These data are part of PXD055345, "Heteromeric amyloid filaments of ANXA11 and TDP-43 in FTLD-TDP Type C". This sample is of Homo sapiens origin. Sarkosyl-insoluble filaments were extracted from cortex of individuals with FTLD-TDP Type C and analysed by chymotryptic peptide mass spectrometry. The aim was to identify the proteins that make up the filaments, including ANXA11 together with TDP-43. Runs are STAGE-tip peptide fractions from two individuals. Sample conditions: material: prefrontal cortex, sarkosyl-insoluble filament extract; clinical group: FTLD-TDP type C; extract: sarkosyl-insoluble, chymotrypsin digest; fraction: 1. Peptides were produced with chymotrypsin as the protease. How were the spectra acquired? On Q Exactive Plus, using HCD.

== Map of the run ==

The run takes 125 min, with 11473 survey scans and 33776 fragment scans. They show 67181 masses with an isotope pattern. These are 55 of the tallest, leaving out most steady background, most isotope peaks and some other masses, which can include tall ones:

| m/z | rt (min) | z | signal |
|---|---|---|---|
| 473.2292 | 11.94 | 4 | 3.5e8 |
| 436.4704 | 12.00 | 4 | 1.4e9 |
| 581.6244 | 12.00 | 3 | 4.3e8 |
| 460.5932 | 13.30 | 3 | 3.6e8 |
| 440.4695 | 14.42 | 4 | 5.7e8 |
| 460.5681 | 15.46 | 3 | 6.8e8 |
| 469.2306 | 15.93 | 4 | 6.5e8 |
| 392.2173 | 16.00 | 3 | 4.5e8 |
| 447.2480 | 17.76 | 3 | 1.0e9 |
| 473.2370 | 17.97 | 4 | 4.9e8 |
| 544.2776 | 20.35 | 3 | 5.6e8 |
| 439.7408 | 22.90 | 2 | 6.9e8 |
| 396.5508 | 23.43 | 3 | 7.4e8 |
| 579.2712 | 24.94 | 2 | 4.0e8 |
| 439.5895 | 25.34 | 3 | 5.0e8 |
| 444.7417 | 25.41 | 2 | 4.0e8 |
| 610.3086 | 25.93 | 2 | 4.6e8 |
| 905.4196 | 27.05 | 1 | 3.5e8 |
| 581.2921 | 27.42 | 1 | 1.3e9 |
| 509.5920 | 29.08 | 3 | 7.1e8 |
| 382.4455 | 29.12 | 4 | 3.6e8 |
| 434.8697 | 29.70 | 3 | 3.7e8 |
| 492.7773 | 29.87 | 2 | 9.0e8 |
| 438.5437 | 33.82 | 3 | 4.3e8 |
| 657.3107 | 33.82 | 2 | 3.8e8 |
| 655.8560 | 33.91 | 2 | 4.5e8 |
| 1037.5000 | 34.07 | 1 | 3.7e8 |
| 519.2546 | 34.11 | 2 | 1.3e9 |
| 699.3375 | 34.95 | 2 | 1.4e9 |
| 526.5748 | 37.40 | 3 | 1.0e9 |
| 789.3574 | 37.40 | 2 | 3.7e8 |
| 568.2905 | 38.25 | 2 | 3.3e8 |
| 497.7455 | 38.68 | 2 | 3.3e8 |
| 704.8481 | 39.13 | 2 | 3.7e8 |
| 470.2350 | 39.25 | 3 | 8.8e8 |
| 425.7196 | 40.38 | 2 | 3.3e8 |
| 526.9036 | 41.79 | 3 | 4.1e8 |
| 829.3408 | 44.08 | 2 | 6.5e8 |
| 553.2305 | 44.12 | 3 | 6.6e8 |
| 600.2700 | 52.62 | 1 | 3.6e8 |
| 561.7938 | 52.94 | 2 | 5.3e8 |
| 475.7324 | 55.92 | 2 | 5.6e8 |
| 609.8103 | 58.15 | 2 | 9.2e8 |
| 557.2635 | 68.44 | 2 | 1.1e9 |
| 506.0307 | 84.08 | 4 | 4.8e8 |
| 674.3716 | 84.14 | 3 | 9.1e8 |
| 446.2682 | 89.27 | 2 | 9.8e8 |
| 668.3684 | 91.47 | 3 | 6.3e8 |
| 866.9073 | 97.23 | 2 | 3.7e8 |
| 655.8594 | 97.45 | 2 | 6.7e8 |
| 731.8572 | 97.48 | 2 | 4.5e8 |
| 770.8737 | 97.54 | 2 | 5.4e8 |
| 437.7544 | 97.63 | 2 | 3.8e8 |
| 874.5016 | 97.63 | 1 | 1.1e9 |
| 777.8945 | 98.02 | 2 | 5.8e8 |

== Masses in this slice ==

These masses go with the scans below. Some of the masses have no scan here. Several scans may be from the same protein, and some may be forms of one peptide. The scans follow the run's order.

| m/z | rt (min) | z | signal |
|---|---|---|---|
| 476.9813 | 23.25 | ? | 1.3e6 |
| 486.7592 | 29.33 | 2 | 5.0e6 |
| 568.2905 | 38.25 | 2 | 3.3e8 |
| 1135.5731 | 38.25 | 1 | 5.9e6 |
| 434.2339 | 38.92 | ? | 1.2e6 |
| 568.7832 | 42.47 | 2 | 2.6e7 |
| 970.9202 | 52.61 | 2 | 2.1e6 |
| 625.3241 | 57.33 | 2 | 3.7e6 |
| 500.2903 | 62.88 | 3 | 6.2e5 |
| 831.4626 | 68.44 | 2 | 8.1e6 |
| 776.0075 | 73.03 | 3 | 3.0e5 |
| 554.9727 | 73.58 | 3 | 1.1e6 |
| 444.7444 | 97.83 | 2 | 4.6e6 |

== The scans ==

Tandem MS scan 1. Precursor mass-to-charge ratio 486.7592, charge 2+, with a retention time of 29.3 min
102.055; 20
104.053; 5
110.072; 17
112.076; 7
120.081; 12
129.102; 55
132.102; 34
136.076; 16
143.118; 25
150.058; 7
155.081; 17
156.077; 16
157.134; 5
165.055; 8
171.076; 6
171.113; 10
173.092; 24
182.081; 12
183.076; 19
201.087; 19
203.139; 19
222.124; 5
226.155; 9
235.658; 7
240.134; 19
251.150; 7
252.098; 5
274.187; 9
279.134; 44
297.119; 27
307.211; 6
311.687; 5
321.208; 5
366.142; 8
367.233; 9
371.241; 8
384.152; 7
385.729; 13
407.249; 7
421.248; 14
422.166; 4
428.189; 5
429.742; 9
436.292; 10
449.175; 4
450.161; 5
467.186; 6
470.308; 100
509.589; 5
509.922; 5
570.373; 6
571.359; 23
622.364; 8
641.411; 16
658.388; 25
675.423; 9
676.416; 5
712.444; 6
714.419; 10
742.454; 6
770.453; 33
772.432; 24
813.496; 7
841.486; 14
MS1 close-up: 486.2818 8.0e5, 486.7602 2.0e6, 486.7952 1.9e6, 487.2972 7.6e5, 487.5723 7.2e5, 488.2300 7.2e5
Assigned peaks: 274.187 (y2 +RV), 470.308 (y4 +PV), 235.658 (y4^2), 571.359 (y5 +T), 658.388 (y6 +S), 772.432 (y7 +N), 201.087 (b2 +EA), 183.076 (b2-H2O), 297.119 (b3-H2O), 384.152 (b4-H2O), 102.055 (a1), 173.092 (a2)
Sequence: EANSTPVRV, 99%

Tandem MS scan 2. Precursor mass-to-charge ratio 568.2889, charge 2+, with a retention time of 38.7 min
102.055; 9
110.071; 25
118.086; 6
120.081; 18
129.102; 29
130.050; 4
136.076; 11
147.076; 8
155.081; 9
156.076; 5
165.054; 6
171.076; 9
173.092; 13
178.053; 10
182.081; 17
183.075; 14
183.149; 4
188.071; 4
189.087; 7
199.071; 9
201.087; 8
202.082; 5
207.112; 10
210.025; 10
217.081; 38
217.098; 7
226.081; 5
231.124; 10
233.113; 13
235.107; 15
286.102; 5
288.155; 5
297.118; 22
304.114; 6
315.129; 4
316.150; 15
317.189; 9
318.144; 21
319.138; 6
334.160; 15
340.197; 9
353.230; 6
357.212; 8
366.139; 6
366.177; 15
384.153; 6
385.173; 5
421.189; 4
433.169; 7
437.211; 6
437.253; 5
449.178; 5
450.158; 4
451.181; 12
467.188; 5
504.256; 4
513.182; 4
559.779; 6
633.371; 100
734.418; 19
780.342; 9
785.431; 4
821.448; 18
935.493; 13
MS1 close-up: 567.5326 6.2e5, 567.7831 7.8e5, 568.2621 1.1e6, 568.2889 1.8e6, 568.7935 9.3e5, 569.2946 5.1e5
Compared with scan 1, the neutral mass is about 163.06 Da heavier. Shared peaks include that scan's b2. Shifted by that mass, divided by the ion's charge: scan 1's y2 to 437.253 (y3 here), y4 to 633.371 (y5 here), y4^2 to 317.189 (y5^2 here), y5 to 734.418 (y6 here), y6 to 821.448 (y7 here).
Assigned peaks: 182.081 (y1 +Y), 437.253 (y3 +RV), 633.371 (y5 +PV), 317.189 (y5^2), 734.418 (y6 +T), 821.448 (y7 +S), 935.493 (y8 +N), 201.087 (b2 +EA), 315.129 (b3 +N), 183.075 (b2-H2O), 297.118 (b3-H2O), 384.153 (b4-H2O), 102.055 (a1), 173.092 (a2), 559.779 (precursor-NH3^2), 353.230 (PVR internal), 136.076 (imm. Y)
Sequence: EANSTPVRVY, 99%

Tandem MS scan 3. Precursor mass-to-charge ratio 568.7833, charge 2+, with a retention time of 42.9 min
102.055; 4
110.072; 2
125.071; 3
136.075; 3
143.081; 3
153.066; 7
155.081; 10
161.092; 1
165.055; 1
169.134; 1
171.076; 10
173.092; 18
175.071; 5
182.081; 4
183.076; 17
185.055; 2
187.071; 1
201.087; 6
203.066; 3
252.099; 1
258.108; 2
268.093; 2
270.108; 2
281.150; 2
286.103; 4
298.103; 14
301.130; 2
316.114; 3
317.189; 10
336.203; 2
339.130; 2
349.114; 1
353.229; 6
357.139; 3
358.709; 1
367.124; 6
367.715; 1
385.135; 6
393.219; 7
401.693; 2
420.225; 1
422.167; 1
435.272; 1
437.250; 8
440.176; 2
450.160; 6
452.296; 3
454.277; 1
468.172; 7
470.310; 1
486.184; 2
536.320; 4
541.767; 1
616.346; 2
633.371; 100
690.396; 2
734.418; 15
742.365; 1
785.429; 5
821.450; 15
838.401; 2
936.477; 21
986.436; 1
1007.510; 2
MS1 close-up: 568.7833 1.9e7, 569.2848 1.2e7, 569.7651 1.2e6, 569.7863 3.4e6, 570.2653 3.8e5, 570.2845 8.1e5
Against scan 2, this peptide measures about 0.99 Da heavier. Shared peaks include scan 2's b2, y1, y3, y5, y5^2, y6 and y7. Moved by the same mass: that scan's b3 to 316.114, y8 to 936.477.
Assigned peaks: 182.081 (y1 +Y), 281.150 (y2 +V), 437.250 (y3 +R), 536.320 (y4 +V), 633.371 (y5 +P), 317.189 (y5^2), 734.418 (y6 +T), 367.715 (y6^2), 821.450 (y7 +S), 936.477 (y8 +N(deam)), 1007.510 (y9 +A), 201.087 (b2 +EA), 316.114 (b3 +N(deam)), 420.225 (y3-NH3), 616.346 (y5-NH3), 358.709 (y6-H2O^2), 183.076 (b2-H2O), 298.103 (b3-H2O), 385.135 (b4-H2O), 486.184 (b5-H2O), 838.401 (b8-H2O), 102.055 (a1), 173.092 (a2), 175.071 (N(deam)S-CO internal), 185.055 (N(deam)S-H2O internal), 187.071 (AN(deam) internal), 203.066 (N(deam)S internal), 353.229 (PVR internal), 452.296 (PVRV internal), 454.277 (TPVR internal), 136.075 (imm. Y)
Sequence: EAN(deam)STPVRVY, 99%

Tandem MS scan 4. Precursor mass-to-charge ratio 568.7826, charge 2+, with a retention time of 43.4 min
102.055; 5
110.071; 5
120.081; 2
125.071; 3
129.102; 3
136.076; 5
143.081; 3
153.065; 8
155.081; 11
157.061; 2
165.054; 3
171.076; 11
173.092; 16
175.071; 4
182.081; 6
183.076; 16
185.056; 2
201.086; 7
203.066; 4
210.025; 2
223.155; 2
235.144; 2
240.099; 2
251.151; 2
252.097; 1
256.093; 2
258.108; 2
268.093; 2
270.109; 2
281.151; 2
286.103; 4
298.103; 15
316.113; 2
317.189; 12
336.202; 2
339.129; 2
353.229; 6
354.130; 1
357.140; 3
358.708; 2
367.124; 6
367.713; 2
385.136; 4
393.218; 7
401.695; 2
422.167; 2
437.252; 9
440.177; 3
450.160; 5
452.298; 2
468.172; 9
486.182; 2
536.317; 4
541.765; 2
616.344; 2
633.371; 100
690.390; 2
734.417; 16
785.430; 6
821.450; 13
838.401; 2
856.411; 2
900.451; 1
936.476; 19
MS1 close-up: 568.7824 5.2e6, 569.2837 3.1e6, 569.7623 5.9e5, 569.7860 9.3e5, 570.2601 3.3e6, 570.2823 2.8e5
Same precursor as scan 3. The peaks in common include scan 3's y3, y4, y5, y5^2, y6, y6^2, y7 and y8.
Assigned peaks: 182.081 (y1 +Y), 281.151 (y2 +V), 437.252 (y3 +R), 536.317 (y4 +V), 633.371 (y5 +P), 317.189 (y5^2), 734.417 (y6 +T), 367.713 (y6^2), 821.450 (y7 +S), 936.476 (y8 +N(deam)), 201.086 (b2 +EA), 316.113 (b3 +N(deam)), 856.411 (b8), 616.344 (y5-NH3), 358.708 (y6-H2O^2), 183.076 (b2-H2O), 298.103 (b3-H2O), 385.136 (b4-H2O), 486.182 (b5-H2O), 838.401 (b8-H2O), 102.055 (a1), 173.092 (a2), 175.071 (N(deam)S-CO internal), 185.056 (N(deam)S-H2O internal), 203.066 (N(deam)S internal), 353.229 (PVR internal), 452.298 (PVRV internal), 136.076 (imm. Y)
Sequence: EAN(deam)STPVRVY, 99%

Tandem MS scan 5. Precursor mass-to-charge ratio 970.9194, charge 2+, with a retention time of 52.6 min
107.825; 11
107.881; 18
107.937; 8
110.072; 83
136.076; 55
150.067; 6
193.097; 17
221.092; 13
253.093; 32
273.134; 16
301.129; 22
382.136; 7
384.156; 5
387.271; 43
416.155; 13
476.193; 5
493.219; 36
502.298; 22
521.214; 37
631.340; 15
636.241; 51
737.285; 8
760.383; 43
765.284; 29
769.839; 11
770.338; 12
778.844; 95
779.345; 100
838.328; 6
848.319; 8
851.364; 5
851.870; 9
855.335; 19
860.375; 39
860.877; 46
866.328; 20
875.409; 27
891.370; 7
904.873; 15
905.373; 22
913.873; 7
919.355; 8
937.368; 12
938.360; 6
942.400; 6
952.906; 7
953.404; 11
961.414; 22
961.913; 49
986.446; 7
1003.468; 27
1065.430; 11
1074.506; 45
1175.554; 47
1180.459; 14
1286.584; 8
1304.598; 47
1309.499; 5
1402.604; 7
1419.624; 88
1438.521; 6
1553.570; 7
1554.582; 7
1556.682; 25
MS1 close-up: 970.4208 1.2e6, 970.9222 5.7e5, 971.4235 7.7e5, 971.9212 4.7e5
Assigned peaks: 387.271 (y3 +RVL), 502.298 (y4 +D), 631.340 (y5 +E), 760.383 (y6 +E), 875.409 (y7 +D), 1003.468 (y8 +Q), 1074.506 (y9 +A), 1175.554 (y10 +T), 1304.598 (y11 +E), 1419.624 (y12 +D), 1556.682 (y13 +H), 778.844 (y13^2), 860.375 (y14^2 +Y), 221.092 (b2 +GY), 384.156 (b3 +Y), 521.214 (b4 +H), 636.241 (b5 +D), 765.284 (b6 +E), 866.328 (b7 +T), 937.368 (b8 +A), 1065.430 (b9 +Q), 1180.459 (b10 +D), 1309.499 (b11 +E), 1553.570 (b13 +ED), 855.335 (b14^2 +R), 904.873 (b15^2 +V), 986.446 (y8-NH3), 1286.584 (y11-H2O), 1402.604 (y12-NH3), 769.839 (y13-H2O^2), 770.338 (y13-NH3^2), 851.364 (y14-H2O^2), 851.870 (y14-NH3^2), 848.319 (b7-H2O), 919.355 (b8-H2O), 193.097 (a2), 493.219 (a4), 737.285 (a6), 961.414 (precursor-H2O^2), 961.913 (precursor-NH3^2), 253.093 (HD internal), 273.134 (YH-CO internal), 301.129 (YH internal), 382.136 (HDE internal), 416.155 (YHD internal), 110.072 (imm. H), 136.076 (imm. Y), 779.345 (y13^2+i), 860.877 (y14^2+i), 905.373 (b15^2+i), 1554.582 (b13+i)
Sequence: GYYHDETAQDEEDRVL picked at isotope +1, 99%

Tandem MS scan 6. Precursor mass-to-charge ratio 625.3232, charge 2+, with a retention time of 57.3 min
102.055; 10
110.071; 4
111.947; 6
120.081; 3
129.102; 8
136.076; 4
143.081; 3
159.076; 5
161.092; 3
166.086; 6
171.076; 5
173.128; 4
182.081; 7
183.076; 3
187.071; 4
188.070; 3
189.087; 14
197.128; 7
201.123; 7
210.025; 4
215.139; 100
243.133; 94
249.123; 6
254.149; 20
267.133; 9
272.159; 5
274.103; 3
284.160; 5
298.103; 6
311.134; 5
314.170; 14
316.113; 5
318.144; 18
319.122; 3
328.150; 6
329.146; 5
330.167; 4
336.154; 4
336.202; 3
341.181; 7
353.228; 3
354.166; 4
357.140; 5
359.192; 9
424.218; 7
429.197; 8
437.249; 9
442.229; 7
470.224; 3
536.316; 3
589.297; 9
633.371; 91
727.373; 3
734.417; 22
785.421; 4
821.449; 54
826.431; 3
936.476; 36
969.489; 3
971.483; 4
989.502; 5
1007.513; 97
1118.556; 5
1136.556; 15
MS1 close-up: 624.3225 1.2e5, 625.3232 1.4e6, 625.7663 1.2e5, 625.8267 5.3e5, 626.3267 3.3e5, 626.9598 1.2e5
Against scan 3, this peptide measures about 113.08 Da heavier. The peaks in common include scan 3's y1, y3, y4, y5, y6, y7, y8 and y9. Moved by the same mass: scan 3's b2 to 314.170 (b3 here), b3 to 429.197 (b4 here).
Assigned peaks: 182.081 (y1 +Y), 437.249 (y3 +RV), 536.316 (y4 +V), 633.371 (y5 +P), 734.417 (y6 +T), 821.449 (y7 +S), 936.476 (y8 +N(deam)), 1007.513 (y9 +A), 1136.556 (y10 +E), 243.133 (b2 +LE), 314.170 (b3 +A), 429.197 (b4 +N(deam)), 969.489 (b9), 989.502 (y9-H2O), 215.139 (a2), 159.076 (AN(deam)-CO internal), 161.092 (ST-CO internal), 171.076 (ST-H2O internal), 187.071 (AN(deam) internal), 189.087 (ST internal), 197.128 (PV internal), 274.103 (AN(deam)S internal), 298.103 (EAN(deam)-H2O internal), 316.113 (EAN(deam) internal), 353.228 (PVR internal), 102.055 (imm. E), 136.076 (imm. Y)
Sequence: LEAN(deam)STPVRVY, 99%

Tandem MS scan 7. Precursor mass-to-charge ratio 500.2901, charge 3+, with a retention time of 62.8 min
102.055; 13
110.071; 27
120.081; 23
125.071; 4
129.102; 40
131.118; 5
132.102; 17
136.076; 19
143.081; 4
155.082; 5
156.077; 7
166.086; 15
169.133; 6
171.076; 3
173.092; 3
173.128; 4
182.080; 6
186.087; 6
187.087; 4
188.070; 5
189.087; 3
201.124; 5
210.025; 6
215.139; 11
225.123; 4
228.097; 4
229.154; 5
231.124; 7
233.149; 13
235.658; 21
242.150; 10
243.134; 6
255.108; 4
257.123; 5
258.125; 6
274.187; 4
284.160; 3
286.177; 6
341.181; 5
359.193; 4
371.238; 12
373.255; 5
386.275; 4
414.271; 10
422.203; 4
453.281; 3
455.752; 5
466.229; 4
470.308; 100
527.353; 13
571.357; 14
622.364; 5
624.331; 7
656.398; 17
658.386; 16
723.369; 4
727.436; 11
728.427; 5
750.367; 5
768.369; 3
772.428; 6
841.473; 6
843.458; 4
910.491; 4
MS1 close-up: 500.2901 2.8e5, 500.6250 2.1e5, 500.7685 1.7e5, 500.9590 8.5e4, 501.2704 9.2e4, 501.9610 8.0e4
Compared with scan 1, the neutral mass is about 526.34 Da heavier. The peaks in common include scan 1's y2, y4, y4^2, y5, y6 and y7. Moved by the same mass: that scan's b2 to 727.436 (b7 here).
Assigned peaks: 274.187 (y2 +RV), 373.255 (y3 +V), 470.308 (y4 +P), 235.658 (y4^2), 571.357 (y5 +T), 286.177 (y5^2), 658.386 (y6 +S), 772.428 (y7 +N), 843.458 (y8 +A), 414.271 (b4), 527.353 (b5 +L), 656.398 (b6 +E), 727.436 (b7 +A), 841.473 (b8 +N), 453.281 (y4-NH3), 284.160 (b3-NH3), 910.491 (b9-H2O), 455.752 (b9-H2O^2), 386.275 (a4), 155.082 (TA-H2O internal), 171.076 (ST-H2O internal), 173.092 (TA internal), 186.087 (AN internal), 189.087 (ST internal), 215.139 (LE-CO internal), 225.123 (LE-H2O internal), 243.134 (LE internal), 102.055 (imm. E)
Sequence: KTALLEANSTPVRV, 99%

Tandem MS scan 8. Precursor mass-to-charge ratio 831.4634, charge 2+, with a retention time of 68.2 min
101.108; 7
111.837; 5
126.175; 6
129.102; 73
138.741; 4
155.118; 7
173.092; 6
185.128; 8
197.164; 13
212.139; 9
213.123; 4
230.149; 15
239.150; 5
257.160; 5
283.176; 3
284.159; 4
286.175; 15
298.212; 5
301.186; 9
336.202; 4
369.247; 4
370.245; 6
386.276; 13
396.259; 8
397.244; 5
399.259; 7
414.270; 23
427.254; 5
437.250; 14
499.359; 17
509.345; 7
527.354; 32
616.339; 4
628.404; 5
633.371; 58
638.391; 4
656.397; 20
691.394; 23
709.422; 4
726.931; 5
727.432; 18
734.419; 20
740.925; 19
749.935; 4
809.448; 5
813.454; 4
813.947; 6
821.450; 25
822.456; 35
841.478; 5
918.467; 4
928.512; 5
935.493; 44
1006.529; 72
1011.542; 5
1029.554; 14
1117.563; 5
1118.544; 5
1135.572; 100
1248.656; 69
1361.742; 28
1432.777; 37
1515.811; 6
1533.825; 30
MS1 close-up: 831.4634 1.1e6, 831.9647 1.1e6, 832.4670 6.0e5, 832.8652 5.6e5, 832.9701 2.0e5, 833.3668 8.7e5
Against scan 7, the neutral mass is about 163.06 Da heavier. The peaks in common include scan 7's b4, b5, b6, b7 and b8. Moved by the same mass: that scan's y2 to 437.250 (y3 here), y4 to 633.371 (y5 here), y5 to 734.419 (y6 here), y6 to 821.450 (y7 here), y7 to 935.493 (y8 here).
Assigned peaks: 437.250 (y3 +RVY), 633.371 (y5 +PV), 734.419 (y6 +T), 821.450 (y7 +S), 935.493 (y8 +N), 1006.529 (y9 +A), 1135.572 (y10 +E), 1248.656 (y11 +L), 1361.742 (y12 +L), 1432.777 (y13 +A), 1533.825 (y14 +T), 230.149 (b2 +KT), 301.186 (b3 +A), 414.270 (b4 +L), 527.354 (b5 +L), 656.397 (b6 +E), 727.432 (b7 +A), 841.478 (b8 +N), 928.512 (b9 +S), 1029.554 (b10 +T), 691.394 (b13^2 +PVR), 740.925 (b14^2 +V), 616.339 (y5-NH3), 918.467 (y8-NH3), 1117.563 (y10-H2O), 1118.544 (y10-NH3), 1515.811 (y14-H2O), 212.139 (b2-H2O), 213.123 (b2-NH3), 283.176 (b3-H2O), 284.159 (b3-NH3), 396.259 (b4-H2O), 397.244 (b4-NH3), 509.345 (b5-H2O), 638.391 (b6-H2O), 709.422 (b7-H2O), 1011.542 (b10-H2O), 101.108 (a1), 386.276 (a4), 499.359 (a5), 628.404 (a6), 822.456 (precursor-H2O^2), 173.092 (TA internal), 185.128 (AL internal), 286.175 (TAL internal), 298.212 (ALL internal), 399.259 (TALL internal), 427.254 (ALLE internal)
Sequence: KTALLEANSTPVRVY, 99%

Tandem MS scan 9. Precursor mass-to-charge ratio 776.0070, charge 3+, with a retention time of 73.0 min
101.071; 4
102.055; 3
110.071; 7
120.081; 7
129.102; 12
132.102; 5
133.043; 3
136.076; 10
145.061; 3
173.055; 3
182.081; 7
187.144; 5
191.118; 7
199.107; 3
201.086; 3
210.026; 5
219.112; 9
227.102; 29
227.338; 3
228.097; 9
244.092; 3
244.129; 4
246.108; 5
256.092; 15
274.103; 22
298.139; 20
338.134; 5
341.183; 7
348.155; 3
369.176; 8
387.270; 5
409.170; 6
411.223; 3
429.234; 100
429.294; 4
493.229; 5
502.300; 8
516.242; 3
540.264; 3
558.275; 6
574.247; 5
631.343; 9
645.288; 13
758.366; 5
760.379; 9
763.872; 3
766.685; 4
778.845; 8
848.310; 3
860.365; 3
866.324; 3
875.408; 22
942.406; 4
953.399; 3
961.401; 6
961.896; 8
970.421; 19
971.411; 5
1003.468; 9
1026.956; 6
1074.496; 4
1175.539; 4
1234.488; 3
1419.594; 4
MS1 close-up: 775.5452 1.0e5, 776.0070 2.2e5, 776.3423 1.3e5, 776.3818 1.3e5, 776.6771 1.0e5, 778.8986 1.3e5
Assigned peaks: 132.102 (y1 +L), 387.270 (y3 +RV), 502.300 (y4 +D), 631.343 (y5 +E), 760.379 (y6 +E), 875.408 (y7 +D), 1003.468 (y8 +Q), 1074.496 (y9 +A), 1175.539 (y10 +T), 778.845 (y13^2 +HDE), 860.365 (y14^2 +Y), 970.421 (y16^2 +GY), 1026.956 (y17^2 +L), 173.055 (b2 +DG), 274.103 (b3 +T), 493.229 (y8-H2O^2), 961.401 (y16-H2O^2), 961.896 (y16-NH3^2), 256.092 (b3-H2O), 369.176 (b4-H2O), 1234.488 (b11-H2O), 145.061 (a2), 246.108 (a3), 101.071 (imm. Q), 102.055 (imm. E), 110.071 (imm. H), 136.076 (imm. Y)
Sequence: DGTLGYYHDETAQDEEDRVL, 99%

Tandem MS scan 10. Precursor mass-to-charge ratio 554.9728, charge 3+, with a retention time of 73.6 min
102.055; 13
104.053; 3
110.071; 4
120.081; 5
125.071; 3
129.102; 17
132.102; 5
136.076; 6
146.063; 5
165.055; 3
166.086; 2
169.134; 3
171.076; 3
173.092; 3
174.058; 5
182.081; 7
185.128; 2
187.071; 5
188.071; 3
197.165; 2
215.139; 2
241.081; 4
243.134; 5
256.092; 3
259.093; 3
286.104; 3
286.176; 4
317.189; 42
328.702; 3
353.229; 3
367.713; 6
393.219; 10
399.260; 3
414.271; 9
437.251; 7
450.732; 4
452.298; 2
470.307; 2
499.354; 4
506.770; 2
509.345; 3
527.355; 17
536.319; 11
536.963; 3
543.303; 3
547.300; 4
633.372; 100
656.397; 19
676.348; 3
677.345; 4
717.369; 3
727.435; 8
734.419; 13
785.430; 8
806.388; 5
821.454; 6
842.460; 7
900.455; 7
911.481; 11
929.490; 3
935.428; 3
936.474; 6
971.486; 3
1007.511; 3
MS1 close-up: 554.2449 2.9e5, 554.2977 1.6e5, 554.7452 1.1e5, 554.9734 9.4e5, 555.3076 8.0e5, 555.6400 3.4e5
Compared with scan 8, this peptide measures about 0.98 Da heavier. Recurring here: scan 8's b4, b5, b6, b7, y3, y5, y6 and y7. Moved by the same mass: that scan's b8 to 842.460, b9 to 929.490, y8 to 936.474, y9 to 1007.511.
Assigned peaks: 182.081 (y1 +Y), 437.251 (y3 +RV), 536.319 (y4 +V), 633.372 (y5 +P), 317.189 (y5^2), 734.419 (y6 +T), 367.713 (y6^2), 821.454 (y7 +S), 936.474 (y8 +N(deam)), 1007.511 (y9 +A), 414.271 (b4), 527.355 (b5 +L), 656.397 (b6 +E), 328.702 (b6^2), 727.435 (b7 +A), 842.460 (b8 +N(deam)), 929.490 (b9 +S), 509.345 (b5-H2O), 911.481 (b9-H2O), 506.770 (b10-H2O^2), 173.092 (TA internal), 185.128 (AL internal), 187.071 (AN(deam) internal), 215.139 (LE-CO internal), 243.134 (LE internal), 286.176 (TAL internal), 353.229 (PVR internal), 399.260 (TALL internal), 452.298 (PVRV internal), 102.055 (imm. E), 136.076 (imm. Y)
Sequence: KTALLEAN(deam)STPVRVY, 99%

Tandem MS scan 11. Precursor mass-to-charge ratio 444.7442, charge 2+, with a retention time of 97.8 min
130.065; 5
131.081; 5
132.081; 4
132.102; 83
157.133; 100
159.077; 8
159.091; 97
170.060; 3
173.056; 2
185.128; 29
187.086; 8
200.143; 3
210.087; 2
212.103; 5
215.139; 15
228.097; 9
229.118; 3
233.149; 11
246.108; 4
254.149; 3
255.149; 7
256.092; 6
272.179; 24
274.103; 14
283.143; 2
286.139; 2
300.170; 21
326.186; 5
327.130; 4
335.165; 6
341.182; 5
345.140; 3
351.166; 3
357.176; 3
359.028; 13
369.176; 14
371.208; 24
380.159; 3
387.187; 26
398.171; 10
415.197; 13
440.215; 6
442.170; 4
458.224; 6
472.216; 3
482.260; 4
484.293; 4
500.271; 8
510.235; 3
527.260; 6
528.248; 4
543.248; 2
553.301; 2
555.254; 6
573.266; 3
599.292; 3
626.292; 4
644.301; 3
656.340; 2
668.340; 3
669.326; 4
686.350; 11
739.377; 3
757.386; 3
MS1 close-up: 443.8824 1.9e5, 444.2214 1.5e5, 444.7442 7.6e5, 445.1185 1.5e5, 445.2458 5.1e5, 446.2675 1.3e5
Assigned peaks: 132.102 (y1 +L), 233.149 (y2 +T), 185.128 (b2 +AL), 371.208 (b3 +W), 484.293 (b4 +L), 656.340 (b6 +DG), 757.386 (b7 +T), 215.139 (y2-H2O), 387.187 (y4-H2O), 500.271 (y5-H2O), 686.350 (y6-H2O), 739.377 (b7-H2O), 157.133 (a2), 131.081 (GT-CO internal), 159.077 (GT internal), 173.056 (DG internal), 229.118 (LD internal), 256.092 (DGT-H2O internal), 274.103 (DGT internal), 286.139 (LDG internal), 300.170 (LW internal), 415.197 (WLD internal), 472.216 (WLDG internal), 159.091 (imm. W)
Sequence: ALWLDGTL, 99%

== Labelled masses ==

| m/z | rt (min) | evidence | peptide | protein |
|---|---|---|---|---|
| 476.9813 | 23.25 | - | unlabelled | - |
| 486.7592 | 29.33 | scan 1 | EANSTPVRV | a variant or close relative of PLEKHB1 |
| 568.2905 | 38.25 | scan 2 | EANSTPVRVY | a variant or close relative of PLEKHB1 |
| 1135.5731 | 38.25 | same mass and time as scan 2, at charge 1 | EANSTPVRVY | a variant or close relative of PLEKHB1 |
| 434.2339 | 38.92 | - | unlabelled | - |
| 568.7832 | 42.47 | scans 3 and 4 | EAN(deam)STPVRVY | a variant or close relative of PLEKHB1 |
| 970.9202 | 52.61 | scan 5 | GYYHDETAQDEEDRVL picked at isotope +1 | PLEKHB1 |
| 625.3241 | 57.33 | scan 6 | LEAN(deam)STPVRVY | a variant or close relative of PLEKHB1 |
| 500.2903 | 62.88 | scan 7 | KTALLEANSTPVRV | a variant or close relative of PLEKHB1 |
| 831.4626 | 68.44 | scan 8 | KTALLEANSTPVRVY | a variant or close relative of PLEKHB1 |
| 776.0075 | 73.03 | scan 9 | DGTLGYYHDETAQDEEDRVL | PLEKHB1 |
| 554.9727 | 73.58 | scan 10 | KTALLEAN(deam)STPVRVY | a variant or close relative of PLEKHB1 |
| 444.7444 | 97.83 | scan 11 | ALWLDGTL | PLEKHB1 |

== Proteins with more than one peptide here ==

- Scans 1, 2, 3, 4, 5, 6, 7, 8, 9, 10 and 11: 8 peptides of Pleckstrin homology domain-containing family B member 1 (PLEKHB1, Q9UF11) or of its close relatives.